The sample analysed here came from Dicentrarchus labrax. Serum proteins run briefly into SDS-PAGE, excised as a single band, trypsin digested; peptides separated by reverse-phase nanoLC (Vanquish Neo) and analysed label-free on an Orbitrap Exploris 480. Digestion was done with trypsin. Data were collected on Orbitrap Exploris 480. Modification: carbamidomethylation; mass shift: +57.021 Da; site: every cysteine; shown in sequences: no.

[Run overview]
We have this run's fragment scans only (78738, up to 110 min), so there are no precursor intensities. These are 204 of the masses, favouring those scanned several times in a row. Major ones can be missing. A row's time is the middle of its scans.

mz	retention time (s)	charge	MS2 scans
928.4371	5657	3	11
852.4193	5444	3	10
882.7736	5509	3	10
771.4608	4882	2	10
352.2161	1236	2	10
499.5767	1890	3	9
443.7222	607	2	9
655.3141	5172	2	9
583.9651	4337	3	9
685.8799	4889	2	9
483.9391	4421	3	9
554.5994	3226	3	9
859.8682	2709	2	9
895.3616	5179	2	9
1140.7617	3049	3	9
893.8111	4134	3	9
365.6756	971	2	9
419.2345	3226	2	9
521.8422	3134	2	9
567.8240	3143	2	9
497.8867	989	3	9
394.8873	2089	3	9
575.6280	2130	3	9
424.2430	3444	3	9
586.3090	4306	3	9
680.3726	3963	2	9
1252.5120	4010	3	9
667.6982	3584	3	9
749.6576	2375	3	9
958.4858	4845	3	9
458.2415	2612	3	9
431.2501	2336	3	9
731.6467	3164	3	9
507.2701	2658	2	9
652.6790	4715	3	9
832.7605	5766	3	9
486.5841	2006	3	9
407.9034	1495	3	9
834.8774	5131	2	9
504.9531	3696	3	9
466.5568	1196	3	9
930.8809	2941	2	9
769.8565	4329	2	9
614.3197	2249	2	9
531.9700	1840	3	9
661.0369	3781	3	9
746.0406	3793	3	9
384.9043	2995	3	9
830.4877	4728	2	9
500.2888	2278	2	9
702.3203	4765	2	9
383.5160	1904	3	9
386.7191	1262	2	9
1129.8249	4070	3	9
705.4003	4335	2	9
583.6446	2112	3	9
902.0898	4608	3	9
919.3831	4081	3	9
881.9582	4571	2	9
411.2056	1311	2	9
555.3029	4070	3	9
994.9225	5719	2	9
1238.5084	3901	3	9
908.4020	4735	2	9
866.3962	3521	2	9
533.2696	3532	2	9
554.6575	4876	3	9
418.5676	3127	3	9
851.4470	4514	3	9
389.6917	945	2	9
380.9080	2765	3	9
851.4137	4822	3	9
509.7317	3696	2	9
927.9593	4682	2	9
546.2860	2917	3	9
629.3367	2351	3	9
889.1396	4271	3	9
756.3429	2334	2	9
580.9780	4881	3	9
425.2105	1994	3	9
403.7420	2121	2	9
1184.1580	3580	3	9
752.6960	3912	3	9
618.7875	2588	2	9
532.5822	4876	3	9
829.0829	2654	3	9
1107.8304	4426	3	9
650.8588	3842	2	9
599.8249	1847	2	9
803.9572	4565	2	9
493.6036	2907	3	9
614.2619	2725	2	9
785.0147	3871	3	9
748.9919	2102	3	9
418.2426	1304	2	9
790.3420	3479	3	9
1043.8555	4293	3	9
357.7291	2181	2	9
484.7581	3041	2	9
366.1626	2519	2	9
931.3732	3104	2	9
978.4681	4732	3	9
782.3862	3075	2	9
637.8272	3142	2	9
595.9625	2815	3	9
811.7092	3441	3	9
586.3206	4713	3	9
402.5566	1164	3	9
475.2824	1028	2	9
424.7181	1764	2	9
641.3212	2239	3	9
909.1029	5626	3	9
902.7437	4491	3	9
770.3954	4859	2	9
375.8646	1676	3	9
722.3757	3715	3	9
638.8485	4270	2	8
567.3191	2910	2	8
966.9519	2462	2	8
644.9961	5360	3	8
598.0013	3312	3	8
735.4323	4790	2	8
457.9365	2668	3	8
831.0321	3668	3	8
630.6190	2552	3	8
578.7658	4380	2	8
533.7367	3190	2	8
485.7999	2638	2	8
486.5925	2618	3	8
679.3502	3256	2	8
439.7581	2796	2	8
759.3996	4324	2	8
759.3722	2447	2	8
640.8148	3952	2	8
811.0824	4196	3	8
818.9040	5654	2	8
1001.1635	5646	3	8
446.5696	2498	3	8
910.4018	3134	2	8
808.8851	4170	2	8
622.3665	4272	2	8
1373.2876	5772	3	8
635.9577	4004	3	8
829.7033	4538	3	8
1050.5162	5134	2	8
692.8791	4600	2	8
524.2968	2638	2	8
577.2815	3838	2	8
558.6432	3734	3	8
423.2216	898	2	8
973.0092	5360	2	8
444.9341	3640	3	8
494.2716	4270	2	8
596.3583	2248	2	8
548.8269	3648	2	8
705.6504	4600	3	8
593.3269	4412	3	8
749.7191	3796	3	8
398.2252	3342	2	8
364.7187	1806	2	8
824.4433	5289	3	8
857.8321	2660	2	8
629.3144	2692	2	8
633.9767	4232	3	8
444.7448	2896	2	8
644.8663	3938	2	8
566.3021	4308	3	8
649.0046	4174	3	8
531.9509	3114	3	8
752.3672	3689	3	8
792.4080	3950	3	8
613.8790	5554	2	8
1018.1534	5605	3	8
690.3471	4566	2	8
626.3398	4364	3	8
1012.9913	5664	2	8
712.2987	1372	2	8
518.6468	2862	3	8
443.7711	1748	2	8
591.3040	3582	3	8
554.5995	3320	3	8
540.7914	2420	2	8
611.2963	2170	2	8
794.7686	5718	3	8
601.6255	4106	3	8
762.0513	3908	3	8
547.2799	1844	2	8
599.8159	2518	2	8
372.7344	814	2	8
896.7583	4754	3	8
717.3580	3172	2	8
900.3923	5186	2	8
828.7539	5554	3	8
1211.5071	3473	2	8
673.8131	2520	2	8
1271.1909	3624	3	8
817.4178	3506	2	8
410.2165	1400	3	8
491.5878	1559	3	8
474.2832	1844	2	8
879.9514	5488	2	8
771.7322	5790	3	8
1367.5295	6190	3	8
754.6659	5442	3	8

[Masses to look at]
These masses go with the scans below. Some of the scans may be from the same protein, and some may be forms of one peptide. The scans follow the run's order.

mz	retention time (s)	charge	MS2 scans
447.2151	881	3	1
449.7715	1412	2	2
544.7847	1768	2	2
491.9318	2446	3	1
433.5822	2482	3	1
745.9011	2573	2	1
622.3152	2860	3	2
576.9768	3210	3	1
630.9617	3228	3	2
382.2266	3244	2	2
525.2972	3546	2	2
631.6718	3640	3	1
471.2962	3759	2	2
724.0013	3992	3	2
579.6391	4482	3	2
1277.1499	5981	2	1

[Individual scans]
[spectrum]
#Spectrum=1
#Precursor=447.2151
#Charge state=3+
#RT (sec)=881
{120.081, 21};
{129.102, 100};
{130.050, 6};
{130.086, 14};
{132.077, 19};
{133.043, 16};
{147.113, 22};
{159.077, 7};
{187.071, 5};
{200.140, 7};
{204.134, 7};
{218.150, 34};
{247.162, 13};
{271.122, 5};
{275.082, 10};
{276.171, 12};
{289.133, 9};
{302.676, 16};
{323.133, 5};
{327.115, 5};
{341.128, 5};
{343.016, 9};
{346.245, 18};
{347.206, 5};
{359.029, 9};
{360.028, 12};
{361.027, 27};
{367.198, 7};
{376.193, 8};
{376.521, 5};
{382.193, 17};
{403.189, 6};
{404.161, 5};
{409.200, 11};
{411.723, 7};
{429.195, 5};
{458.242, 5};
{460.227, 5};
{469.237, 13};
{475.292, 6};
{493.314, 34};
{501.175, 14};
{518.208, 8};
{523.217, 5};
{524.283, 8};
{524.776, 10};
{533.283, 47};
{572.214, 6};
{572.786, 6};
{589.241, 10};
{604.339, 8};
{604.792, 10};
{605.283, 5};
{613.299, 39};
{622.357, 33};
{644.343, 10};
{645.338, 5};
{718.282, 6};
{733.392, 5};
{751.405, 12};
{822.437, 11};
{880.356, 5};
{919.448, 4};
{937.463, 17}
Likeliest peptide: NCKDAEEFKAK (confidence 99%)
Annotated peaks:
  120.081 immonium F
  129.102 y1-H2O
  130.086 y1-NH3
  133.043 immonium C(cam)
  147.113 y1
  159.077 int(DA-CO)
  187.071 int(DA)
  200.140 y2-H2O
  218.150 y2
  247.162 y4++
  275.082 b2
  276.171 int(FK)
  289.133 int(CK)
  302.676 y5-H2O++
  346.245 y3
  347.206 int(FKA)
  367.198 y6-H2O++
  404.161 int(CKD)
  409.200 y10+++
  411.723 y7++
  460.227 y8-H2O++
  469.237 y8++
  493.314 y4
  501.175 b4-NH3
  518.208 b4
  524.283 y9-H2O++
  533.283 y9++
  572.214 b5-NH3
  589.241 b5
  613.299 y10++
  622.357 y5
  718.282 b6
  733.392 y6-H2O
  751.405 y6
  822.437 y7
  919.448 y8-H2O
  937.463 y8

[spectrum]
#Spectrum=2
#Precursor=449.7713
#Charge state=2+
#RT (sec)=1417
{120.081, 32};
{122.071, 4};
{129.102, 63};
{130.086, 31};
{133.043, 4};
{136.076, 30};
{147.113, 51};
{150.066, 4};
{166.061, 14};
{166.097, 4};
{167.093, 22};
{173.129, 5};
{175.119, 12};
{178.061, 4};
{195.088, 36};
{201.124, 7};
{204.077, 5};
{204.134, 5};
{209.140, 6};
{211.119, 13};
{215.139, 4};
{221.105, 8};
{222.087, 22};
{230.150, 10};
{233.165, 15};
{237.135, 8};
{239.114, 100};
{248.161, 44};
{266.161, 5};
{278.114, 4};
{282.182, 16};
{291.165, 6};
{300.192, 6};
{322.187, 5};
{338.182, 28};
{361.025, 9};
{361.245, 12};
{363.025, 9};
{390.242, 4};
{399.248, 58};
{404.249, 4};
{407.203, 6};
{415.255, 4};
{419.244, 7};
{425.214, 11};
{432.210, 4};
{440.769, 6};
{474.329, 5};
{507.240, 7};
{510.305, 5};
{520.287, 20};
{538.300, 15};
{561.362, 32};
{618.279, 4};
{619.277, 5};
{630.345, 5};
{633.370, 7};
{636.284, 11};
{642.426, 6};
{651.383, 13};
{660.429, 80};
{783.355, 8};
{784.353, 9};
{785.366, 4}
Likeliest peptide: THVSLLTK (confidence 99%)
Annotated peaks:
  129.102 y1-H2O
  130.086 y1-NH3
  147.113 y1
  173.129 int(SL-CO)
  201.124 int(SL)
  209.140 int(HV-CO)
  211.119 a2
  215.139 int(LT)
  221.105 b2-H2O
  230.150 y2-H2O
  237.135 int(HV)
  239.114 b2
  248.161 y2
  282.182 int(VSL-H2O)
  300.192 int(VSL)
  338.182 b3
  361.245 y3
  390.242 y7-H2O++
  399.248 y7++
  407.203 b4-H2O
  415.255 int(SLLT)
  425.214 b4
  440.769 prec-H2O++
  474.329 y4
  510.305 a5
  520.287 b5-H2O
  538.300 b5
  561.362 y5
  633.370 b6-H2O
  651.383 b6
  660.429 y6

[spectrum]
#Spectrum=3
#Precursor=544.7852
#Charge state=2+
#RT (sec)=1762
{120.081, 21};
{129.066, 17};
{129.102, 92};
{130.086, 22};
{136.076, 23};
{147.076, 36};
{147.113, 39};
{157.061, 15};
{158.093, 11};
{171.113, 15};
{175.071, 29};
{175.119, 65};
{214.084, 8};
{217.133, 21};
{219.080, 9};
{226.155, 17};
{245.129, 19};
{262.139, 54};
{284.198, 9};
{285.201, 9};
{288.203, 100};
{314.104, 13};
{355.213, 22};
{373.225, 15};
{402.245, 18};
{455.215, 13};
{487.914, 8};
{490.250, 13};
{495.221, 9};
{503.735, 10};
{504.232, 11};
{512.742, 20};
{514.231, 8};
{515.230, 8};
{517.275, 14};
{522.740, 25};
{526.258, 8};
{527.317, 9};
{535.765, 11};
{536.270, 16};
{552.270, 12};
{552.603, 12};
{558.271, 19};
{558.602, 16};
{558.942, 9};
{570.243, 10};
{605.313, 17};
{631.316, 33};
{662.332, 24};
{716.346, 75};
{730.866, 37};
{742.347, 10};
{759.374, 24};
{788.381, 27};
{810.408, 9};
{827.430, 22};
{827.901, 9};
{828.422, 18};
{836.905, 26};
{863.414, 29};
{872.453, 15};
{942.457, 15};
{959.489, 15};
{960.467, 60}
Likeliest peptide: KPFPEIDDK (confidence 99%)
Annotated peaks:
  120.081 immonium F
  129.102 y1-H2O
  130.086 y1-NH3
  147.113 y1
  226.155 b2
  262.139 y2
  355.213 b3-H2O
  373.225 b3
  455.215 int(PEID)
  490.250 y4
  536.270 prec-NH3++
  570.243 int(PEIDD)
  716.346 y6
  810.408 b7-NH3
  827.430 b7
  863.414 y7
  942.457 b8
  960.467 y8

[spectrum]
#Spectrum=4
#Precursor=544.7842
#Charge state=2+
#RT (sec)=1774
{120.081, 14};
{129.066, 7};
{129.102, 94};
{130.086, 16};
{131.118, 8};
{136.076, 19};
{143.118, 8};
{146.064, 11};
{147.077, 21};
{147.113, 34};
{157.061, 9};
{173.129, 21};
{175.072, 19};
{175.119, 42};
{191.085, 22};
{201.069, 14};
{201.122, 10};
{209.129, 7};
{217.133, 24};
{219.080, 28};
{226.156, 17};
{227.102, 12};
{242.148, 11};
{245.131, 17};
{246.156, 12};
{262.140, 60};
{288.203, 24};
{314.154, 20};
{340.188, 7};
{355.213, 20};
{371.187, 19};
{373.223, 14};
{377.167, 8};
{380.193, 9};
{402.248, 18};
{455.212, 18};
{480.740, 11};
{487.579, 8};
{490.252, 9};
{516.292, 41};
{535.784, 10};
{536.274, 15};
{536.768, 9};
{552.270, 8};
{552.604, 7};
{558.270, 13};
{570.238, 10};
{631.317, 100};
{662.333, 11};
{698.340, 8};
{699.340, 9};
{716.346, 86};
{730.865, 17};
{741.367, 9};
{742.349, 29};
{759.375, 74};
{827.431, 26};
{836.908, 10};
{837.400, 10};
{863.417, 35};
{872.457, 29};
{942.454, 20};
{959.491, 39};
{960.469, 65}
Same precursor as scan 3 and at about the same time. The peaks in common include that scan's b7, b8, y1, y2, y4, y6, y7 and y8.
Likeliest peptide: KPFPEIDDK (confidence 99%)
Annotated peaks:
  120.081 immonium F
  129.102 y1-H2O
  130.086 y1-NH3
  147.113 y1
  209.129 b2-NH3
  226.156 b2
  262.140 y2
  340.188 int(PEI)
  355.213 b3-H2O
  373.223 b3
  377.167 y3
  455.212 int(PEID)
  480.740 y8++
  490.252 y4
  535.784 prec-H2O++
  536.274 prec-NH3++
  570.238 int(PEIDD)
  698.340 y6-H2O
  699.340 int(PFPEID)
  716.346 y6
  827.431 b7
  863.417 y7
  942.454 b8
  960.469 y8

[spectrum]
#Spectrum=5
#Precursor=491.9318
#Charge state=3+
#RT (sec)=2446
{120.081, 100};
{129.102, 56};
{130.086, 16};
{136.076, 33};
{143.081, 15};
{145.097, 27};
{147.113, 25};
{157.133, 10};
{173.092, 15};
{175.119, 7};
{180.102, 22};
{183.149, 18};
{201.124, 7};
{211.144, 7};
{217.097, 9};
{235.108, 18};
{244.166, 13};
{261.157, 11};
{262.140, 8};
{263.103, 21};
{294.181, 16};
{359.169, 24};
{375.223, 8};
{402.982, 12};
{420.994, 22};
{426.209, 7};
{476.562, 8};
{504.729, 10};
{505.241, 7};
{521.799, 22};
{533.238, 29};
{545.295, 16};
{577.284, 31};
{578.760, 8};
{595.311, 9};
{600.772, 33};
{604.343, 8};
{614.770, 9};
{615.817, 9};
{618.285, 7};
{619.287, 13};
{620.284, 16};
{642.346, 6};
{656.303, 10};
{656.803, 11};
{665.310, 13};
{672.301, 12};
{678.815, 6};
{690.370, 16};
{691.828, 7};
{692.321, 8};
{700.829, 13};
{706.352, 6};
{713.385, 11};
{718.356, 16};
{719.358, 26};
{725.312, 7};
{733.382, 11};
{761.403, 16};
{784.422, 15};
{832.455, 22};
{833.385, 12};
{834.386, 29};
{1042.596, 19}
Likeliest peptide: STIKDPAALSDLDK (confidence 98%)
Annotated peaks:
  129.102 y1-H2O
  130.086 y1-NH3
  147.113 y1
  262.140 y2
  375.223 y3
  545.295 b5
  577.284 y5
  642.346 b6
  690.370 y6
  713.385 b7
  761.403 y7
  784.422 b8
Likely co-fragmented peptide: TALM(ox)PIVESVRDK [z=3] - b2 173.092, y5 604.343, y6 733.382, y7 832.455, y9 1042.596

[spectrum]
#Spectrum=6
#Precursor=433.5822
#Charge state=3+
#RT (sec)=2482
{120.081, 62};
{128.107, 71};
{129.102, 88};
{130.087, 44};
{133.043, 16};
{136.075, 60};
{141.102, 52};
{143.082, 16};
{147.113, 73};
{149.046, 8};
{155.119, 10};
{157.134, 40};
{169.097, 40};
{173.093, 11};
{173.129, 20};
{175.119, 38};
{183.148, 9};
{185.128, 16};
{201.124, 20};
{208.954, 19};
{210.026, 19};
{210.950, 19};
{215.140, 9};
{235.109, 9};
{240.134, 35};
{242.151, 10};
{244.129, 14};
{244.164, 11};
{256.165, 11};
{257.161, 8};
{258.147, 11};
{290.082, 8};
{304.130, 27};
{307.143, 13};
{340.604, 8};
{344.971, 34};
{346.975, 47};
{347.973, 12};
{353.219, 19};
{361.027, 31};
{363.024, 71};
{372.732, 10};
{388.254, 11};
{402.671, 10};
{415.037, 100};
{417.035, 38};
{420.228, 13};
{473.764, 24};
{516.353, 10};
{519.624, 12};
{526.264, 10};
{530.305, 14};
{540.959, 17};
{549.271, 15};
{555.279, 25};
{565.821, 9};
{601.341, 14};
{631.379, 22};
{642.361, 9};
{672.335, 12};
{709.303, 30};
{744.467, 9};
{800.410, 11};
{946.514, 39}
Likeliest peptide: PAALSDLDKLQK (confidence 99%)
Annotated peaks:
  129.102 y1-H2O
  130.087 y1-NH3
  141.102 a2
  147.113 y1
  169.097 b2
  240.134 b3
  256.165 int(AAL)
  257.161 y2-H2O
  258.147 y2-NH3
  353.219 b4
  372.732 y6++
  388.254 y3
  473.764 y8++
  516.353 y4
  530.305 y9++
  555.279 b6
  565.821 y10++
  601.341 y11++
  631.379 y5
  744.467 y6
  946.514 y8

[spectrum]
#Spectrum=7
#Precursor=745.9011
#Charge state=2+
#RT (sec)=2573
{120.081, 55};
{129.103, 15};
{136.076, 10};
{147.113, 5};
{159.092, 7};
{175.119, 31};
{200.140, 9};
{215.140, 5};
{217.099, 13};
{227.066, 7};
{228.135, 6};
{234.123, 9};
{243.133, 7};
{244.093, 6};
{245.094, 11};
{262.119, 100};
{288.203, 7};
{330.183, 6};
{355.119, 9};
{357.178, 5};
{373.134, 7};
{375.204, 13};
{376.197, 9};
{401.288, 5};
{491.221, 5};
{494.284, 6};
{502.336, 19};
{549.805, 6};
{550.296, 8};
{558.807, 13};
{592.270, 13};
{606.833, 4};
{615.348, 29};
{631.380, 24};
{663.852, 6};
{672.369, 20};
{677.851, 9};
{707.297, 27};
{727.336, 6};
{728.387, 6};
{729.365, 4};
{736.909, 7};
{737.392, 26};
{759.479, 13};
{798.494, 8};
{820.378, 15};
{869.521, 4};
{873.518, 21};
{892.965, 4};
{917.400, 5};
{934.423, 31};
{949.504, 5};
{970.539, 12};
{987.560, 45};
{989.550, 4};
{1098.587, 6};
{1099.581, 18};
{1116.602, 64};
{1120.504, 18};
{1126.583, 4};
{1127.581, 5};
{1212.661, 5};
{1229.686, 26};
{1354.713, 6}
Likeliest peptide: FNIENNKETLLR (confidence 99%)
Annotated peaks:
  120.081 immonium F
  175.119 y1
  200.140 int(NI-CO)
  215.140 int(TL)
  228.135 int(NI)
  234.123 a2
  243.133 int(IE)
  244.093 int(EN)
  245.094 b2-NH3
  262.119 b2
  288.203 y2
  357.178 int(NIE)
  375.204 b3
  401.288 y3
  494.284 y8++
  502.336 y4
  549.805 y9-H2O++
  550.296 y9-NH3++
  558.807 y9++
  606.833 y10-NH3++
  615.348 y10++
  631.380 y5
  663.852 y11-NH3++
  672.369 y11++
  737.392 prec-NH3++
  759.479 y6
  873.518 y7
  970.539 y8-NH3
  987.560 y8
  1098.587 y9-H2O
  1099.581 y9-NH3
  1116.602 y9
  1212.661 y10-NH3
  1229.686 y10
Likely co-fragmented peptide: EDQWNIDTDSNR [z=2] - b3 373.134, y3 376.197, y4 491.221, y5 592.270, y6 707.297, y7 820.378, y8 934.423, y9 1120.504

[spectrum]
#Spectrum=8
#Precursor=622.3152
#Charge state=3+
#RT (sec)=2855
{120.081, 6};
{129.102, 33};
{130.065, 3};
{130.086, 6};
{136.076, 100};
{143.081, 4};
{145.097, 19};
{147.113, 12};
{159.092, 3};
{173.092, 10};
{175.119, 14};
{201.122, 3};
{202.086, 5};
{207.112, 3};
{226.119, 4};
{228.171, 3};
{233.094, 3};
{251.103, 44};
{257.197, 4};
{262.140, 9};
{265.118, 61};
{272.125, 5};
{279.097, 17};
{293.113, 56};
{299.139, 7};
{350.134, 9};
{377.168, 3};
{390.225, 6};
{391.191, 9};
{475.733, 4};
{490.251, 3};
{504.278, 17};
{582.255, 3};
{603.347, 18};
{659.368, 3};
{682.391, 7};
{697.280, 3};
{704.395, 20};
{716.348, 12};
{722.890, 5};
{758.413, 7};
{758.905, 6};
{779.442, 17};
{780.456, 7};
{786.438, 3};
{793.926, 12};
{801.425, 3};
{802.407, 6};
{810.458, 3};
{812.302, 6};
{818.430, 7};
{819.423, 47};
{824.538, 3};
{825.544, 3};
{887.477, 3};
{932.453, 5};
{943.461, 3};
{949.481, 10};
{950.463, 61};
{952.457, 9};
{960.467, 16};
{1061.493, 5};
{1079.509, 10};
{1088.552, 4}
Relative to scan 3, the neutral mass is about 776.37 Da heavier. Recurring here: scan 3's y1, y2, y4, y6 and y8.
Likeliest peptide: DYAAEVKKPFPEIDDK (confidence 99%)
Annotated peaks:
  120.081 immonium F
  129.102 y1-H2O
  130.086 y1-NH3
  136.076 immonium Y
  147.113 y1
  251.103 a2
  262.140 y2
  272.125 int(AAE)
  279.097 b2
  350.134 b3
  377.168 y3
  490.251 y4
  716.348 y6
  722.890 y12++
  758.413 y13++
  793.926 y14++
  802.407 b14++
  960.467 y8
  1088.552 y9
Likely co-fragmented peptide: YEMDTVLSER [z=2] - y1 175.119, b2 293.113, y3 391.191, y4 504.278, y5 603.347, y6 704.395, y7 819.423, y8 950.463, y9 1079.509

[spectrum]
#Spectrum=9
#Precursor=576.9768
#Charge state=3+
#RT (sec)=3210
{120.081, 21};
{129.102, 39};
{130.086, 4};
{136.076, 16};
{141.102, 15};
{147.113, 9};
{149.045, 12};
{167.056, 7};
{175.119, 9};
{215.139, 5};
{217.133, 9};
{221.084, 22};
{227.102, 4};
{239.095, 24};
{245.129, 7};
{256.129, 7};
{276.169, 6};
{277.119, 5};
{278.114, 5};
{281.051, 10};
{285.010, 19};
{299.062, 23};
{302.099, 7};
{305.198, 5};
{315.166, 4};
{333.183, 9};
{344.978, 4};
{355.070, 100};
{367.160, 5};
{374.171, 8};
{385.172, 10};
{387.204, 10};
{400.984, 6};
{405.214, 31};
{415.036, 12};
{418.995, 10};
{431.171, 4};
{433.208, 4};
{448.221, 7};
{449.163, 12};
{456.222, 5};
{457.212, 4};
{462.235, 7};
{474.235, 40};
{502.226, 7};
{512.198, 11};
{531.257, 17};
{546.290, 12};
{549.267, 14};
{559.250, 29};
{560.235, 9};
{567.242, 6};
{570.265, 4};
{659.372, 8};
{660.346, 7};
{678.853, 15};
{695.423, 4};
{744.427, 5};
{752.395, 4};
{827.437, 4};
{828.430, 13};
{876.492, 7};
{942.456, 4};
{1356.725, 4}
Relative to scan 3, this peptide measures about 640.35 Da heavier. Shared peaks include scan 3's b7 and b8. Moved by the same mass: scan 3's y6 to 1356.725 (y11 here).
Likeliest peptide: KPFPEIDDKILEER (confidence 99%)
Annotated peaks:
  120.081 immonium F
  175.119 y1
  405.214 b7-H2O++
  433.208 y3
  546.290 y4
  659.372 y5
  678.853 y11++
  752.395 y12++
  827.437 b7
  942.456 b8
  1356.725 y11

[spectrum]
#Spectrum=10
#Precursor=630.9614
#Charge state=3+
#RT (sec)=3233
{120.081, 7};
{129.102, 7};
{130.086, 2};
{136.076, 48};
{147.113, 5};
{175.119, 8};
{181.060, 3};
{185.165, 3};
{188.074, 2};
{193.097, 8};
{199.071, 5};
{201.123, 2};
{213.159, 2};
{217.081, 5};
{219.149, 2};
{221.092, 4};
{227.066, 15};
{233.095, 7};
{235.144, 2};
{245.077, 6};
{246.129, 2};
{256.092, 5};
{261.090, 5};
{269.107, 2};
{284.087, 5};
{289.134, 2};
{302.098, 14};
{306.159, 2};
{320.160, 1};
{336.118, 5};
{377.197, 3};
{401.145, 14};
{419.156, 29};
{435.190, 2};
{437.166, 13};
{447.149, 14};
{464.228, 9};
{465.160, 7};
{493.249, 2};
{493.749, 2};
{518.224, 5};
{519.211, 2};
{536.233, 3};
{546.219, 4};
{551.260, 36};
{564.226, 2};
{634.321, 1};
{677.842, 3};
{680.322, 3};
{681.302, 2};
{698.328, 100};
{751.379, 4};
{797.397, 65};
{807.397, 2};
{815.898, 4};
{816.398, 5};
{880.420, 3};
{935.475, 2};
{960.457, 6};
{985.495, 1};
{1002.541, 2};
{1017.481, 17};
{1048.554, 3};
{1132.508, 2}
Likeliest peptide: MEEFSTFQRPFSQEK (confidence 90%)
Annotated peaks:
  120.081 immonium F
  129.102 y1-H2O
  130.086 y1-NH3
  147.113 y1
  233.095 a2
  246.129 y4++
  261.090 b2
  634.321 y10++
  677.842 y11++
  751.379 y12++
  807.397 y13-NH3++
  815.898 y13++
  816.398 y13++ isotope
  880.420 y14++
Likely co-fragmented peptide: EDGYVFSSAMR [z=2] - y1 175.119, b2 245.077, b3 302.098, y2 306.159, y3 377.197, y4 464.228, b4 465.160, y5 551.260, b5 564.226, y6 698.328, y7 797.397, y8 960.457, y9 1017.481, y10 1132.508

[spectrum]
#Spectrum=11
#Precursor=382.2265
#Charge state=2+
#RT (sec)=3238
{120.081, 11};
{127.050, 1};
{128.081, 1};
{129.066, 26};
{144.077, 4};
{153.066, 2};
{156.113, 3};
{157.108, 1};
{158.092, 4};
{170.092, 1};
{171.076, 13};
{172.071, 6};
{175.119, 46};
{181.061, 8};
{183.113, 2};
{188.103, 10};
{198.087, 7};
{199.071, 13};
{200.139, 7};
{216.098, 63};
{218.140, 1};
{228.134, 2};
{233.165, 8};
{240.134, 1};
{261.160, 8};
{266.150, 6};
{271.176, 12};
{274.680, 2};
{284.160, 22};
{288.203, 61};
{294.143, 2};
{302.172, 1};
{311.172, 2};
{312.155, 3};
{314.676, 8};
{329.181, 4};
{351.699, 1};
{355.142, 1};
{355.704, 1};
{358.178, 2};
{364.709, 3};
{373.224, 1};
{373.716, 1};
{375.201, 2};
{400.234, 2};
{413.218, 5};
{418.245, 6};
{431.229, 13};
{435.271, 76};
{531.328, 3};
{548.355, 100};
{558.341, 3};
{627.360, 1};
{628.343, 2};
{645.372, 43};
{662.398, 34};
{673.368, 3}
Likeliest peptide: none found

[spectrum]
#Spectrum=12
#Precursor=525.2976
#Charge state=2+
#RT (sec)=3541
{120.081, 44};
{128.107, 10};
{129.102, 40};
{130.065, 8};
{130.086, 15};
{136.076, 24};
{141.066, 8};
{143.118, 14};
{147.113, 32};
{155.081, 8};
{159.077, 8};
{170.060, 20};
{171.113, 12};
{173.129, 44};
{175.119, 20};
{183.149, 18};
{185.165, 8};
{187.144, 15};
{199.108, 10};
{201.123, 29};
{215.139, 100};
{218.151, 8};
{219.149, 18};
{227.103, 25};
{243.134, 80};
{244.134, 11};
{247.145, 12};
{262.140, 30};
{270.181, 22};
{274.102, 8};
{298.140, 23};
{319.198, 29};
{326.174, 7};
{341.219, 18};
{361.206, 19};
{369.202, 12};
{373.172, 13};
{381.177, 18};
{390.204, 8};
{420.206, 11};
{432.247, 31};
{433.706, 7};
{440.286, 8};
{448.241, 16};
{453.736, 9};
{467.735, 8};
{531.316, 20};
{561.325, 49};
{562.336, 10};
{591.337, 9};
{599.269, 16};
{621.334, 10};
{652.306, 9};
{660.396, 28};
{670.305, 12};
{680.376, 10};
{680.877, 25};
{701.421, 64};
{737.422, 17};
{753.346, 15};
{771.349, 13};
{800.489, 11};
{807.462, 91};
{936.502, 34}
Likeliest peptide: IEFVLETAK (confidence 99%)
Annotated peaks:
  120.081 immonium F
  129.102 y1-H2O
  130.086 y1-NH3
  147.113 y1
  201.123 y2-NH3
  215.139 a2
  218.151 y2
  219.149 int(FV-CO)
  243.134 b2
  247.145 int(FV)
  319.198 y3
  390.204 b3
  448.241 y4
  561.325 y5
  660.396 y6
  807.462 y7
  936.502 y8

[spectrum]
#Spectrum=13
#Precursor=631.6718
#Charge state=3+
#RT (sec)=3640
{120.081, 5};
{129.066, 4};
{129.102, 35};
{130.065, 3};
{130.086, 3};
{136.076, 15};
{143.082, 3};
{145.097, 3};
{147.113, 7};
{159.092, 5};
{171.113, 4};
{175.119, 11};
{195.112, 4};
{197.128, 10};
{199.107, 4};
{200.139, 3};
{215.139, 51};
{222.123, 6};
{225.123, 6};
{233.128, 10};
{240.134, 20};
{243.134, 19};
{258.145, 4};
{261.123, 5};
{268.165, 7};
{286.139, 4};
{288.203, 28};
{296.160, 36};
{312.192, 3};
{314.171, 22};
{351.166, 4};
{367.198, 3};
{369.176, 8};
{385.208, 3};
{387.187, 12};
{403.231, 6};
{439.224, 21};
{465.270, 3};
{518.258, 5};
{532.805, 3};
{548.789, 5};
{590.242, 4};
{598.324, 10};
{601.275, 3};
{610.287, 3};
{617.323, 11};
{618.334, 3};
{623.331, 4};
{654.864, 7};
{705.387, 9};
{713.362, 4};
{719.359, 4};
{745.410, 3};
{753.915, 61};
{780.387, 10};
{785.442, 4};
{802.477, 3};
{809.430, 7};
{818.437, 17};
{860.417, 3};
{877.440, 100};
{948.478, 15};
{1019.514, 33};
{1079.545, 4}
Likeliest peptide: EKEPTIVYMPLFNRR (confidence 99%)
Annotated peaks:
  120.081 immonium F
  136.076 immonium Y
  175.119 y1
  240.134 b2-H2O
  258.145 b2
  312.192 int(PTI)
  369.176 b3-H2O
  387.187 b3
  548.789 y8++
  598.324 y9++
  654.864 y10++
  705.387 y11++
  753.915 y12++
  785.442 y6-NH3
  809.430 y13-H2O++
  818.437 y13++
  1079.545 y8-NH3
Likely co-fragmented peptide: EIAAPYVDDLR [z=2] - b2 243.134, y2 288.203, b3 314.171, b4 385.208, y3 403.231, y4 518.258, y5 617.323, y6 780.387, y7 877.440, y8 948.478, y9 1019.514

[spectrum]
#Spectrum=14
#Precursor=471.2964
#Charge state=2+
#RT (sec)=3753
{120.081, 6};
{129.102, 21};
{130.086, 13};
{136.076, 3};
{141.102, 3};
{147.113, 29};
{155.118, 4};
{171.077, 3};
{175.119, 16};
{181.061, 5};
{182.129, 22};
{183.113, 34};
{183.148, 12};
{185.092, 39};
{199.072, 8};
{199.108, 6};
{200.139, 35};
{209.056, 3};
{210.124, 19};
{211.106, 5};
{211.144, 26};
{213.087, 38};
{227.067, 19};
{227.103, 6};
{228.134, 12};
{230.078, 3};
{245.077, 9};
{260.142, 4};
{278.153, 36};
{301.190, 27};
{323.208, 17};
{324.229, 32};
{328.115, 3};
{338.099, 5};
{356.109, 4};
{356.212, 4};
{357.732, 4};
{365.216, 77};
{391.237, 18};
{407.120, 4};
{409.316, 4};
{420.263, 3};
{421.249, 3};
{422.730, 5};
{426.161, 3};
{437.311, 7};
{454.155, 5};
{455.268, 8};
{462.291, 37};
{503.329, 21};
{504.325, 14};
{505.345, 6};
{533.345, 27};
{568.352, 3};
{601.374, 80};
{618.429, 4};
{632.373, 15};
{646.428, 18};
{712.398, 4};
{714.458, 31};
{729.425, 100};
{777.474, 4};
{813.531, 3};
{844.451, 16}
Likeliest peptide: QVLPLIMK (confidence 99%)
Annotated peaks:
  129.102 y1-H2O
  130.086 y1-NH3
  147.113 y1
  183.148 int(LP-CO)
  200.139 a2
  210.124 b2-H2O
  211.106 b2-NH3
  211.144 int(LP)
  228.134 b2
  260.142 y2-H2O
  278.153 y2
  301.190 y5++
  323.208 b3-H2O
  324.229 int(LPL)
  357.732 y6++
  391.237 y3
  420.263 b4-H2O
  421.249 b4-NH3
  437.311 int(LPLI)
  455.268 int(PLIM)
  462.291 prec-H2O++
  504.325 y4
  533.345 b5-H2O
  601.374 y5
  646.428 b6-H2O
  714.458 y6
  777.474 b7-H2O
  813.531 y7

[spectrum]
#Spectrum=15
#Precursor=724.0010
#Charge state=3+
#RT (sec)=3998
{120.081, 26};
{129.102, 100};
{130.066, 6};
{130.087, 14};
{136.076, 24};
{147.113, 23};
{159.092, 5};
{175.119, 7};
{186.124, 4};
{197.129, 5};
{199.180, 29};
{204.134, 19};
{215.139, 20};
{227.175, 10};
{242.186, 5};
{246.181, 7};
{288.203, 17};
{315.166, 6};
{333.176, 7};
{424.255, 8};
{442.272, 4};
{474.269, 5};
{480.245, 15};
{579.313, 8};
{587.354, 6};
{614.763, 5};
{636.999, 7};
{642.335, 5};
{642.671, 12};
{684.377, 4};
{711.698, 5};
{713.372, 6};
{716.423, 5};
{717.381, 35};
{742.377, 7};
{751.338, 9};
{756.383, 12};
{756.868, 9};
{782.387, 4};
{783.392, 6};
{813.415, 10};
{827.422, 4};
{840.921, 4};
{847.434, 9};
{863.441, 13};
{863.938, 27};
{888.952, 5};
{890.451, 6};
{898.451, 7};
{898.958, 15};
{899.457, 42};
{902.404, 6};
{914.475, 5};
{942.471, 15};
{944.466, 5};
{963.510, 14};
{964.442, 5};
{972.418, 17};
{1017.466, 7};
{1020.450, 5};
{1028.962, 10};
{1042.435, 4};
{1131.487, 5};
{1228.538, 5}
Likeliest peptide: ILEERDWPNDCYVFEGK (confidence 99%)
Annotated peaks:
  120.081 immonium F
  129.102 y1-H2O
  130.087 y1-NH3
  136.076 immonium Y
  147.113 y1
  159.092 immonium W
  186.124 y2-H2O
  199.180 a2
  204.134 y2
  227.175 b2
  315.166 y3-H2O
  333.176 y3
  480.245 y4
  579.313 y5
  614.763 y10++
  742.377 y6
  756.383 b6
  902.404 y7
  914.475 a7
  942.471 b7
  972.418 y15++
  1020.450 y16-NH3++
  1028.962 y16++
  1131.487 y9
  1228.538 y10

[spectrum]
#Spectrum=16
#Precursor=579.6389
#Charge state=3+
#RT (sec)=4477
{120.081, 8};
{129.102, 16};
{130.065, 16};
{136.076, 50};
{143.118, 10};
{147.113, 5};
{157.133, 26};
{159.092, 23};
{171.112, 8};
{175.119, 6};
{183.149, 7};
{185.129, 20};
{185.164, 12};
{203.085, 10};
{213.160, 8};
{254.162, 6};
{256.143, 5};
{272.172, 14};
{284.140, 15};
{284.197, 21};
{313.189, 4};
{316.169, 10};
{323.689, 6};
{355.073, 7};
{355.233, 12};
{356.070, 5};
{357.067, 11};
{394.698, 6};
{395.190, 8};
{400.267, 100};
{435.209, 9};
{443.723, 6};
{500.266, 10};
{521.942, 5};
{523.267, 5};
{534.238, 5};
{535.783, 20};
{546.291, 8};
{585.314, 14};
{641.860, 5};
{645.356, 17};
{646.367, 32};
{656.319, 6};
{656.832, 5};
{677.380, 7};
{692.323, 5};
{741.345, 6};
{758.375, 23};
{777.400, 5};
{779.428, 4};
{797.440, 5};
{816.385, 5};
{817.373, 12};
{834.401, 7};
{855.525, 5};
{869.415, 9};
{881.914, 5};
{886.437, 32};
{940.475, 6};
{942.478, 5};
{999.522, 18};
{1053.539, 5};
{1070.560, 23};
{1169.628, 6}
Likeliest peptide: EKEPTIVYMPLFNR (confidence 90%)
Annotated peaks:
  120.081 immonium F
  136.076 immonium Y
  175.119 y1
  284.140 b5-H2O++
  323.689 y5++
  646.367 y5
  777.400 y6
  779.428 b7-H2O
  797.440 b7
  940.475 y7

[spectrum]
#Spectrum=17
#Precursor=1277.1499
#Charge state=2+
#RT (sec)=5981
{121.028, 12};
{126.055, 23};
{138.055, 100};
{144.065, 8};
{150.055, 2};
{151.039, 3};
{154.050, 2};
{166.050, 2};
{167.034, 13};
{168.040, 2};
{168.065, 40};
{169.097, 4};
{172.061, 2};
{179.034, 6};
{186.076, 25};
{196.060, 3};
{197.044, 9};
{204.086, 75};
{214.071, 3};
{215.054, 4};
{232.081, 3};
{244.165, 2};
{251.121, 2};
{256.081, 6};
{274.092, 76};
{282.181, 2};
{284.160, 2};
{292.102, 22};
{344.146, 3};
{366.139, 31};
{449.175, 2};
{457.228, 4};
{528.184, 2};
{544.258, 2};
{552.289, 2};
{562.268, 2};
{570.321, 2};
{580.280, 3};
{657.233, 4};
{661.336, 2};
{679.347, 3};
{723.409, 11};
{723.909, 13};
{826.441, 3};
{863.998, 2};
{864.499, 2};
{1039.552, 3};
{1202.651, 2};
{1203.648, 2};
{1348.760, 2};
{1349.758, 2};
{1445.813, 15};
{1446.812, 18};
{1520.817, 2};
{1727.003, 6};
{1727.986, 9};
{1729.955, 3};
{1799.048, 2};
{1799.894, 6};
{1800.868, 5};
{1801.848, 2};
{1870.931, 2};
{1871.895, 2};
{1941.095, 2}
Likeliest peptide: DIDLIIAPEYSAGNMFETLTLAR (confidence 60%); alternatively another sequence or form (confidence 40%)
Annotated peaks:
  344.146 b3
  457.228 b4
  570.321 b5
  1799.894 y16
  1870.931 y17

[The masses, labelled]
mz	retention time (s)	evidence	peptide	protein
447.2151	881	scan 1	NCKDAEEFKAK	PLA2c domain-containing protein (A0A8C4P078)
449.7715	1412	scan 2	THVSLLTK	PLA2c domain-containing protein (A0A8C4P078)
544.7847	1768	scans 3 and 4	KPFPEIDDK	PLA2c domain-containing protein (A0A8C4P078)
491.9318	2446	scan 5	STIKDPAALSDLDK	PLA2c domain-containing protein (A0A8C4P078)
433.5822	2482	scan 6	PAALSDLDKLQK	PLA2c domain-containing protein (A0A8C4P078)
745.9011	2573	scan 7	FNIENNKETLLR	PLA2c domain-containing protein (A0A8C4P078)
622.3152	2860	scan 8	DYAAEVKKPFPEIDDK	PLA2c domain-containing protein (A0A8C4P078)
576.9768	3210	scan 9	KPFPEIDDKILEER	PLA2c domain-containing protein (A0A8C4P078)
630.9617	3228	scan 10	MEEFSTFQRPFSQEK	PLA2c domain-containing protein (A0A8C4P078)
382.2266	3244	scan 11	unknown	-
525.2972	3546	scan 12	IEFVLETAK	PLA2c domain-containing protein (A0A8C4P078)
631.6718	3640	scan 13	EKEPTIVYMPLFNRR	PLA2c domain-containing protein (A0A8C4P078)
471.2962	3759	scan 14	QVLPLIMK	PLA2c domain-containing protein (A0A8C4P078)
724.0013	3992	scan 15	ILEERDWPNDCYVFEGK	PLA2c domain-containing protein (A0A8C4P078)
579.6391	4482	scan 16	EKEPTIVYMPLFNR	PLA2c domain-containing protein (A0A8C4P078)
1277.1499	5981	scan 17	DIDLIIAPEYSAGNMFETLTLAR (uncertain)	PLA2c domain-containing protein (A0A8C4P078), if the peptide is right

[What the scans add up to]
- Scans 1, 2, 3, 4, 5, 6, 7, 8, 9, 10, 12, 13, 14, 15 and 16: 14 peptides of PLA2c domain-containing protein (LOC127356989, A0A8C4P078). These scans cover residues 317-333, 384-399 and 472-566 of its 582 residues. Scan 17 may belong here too.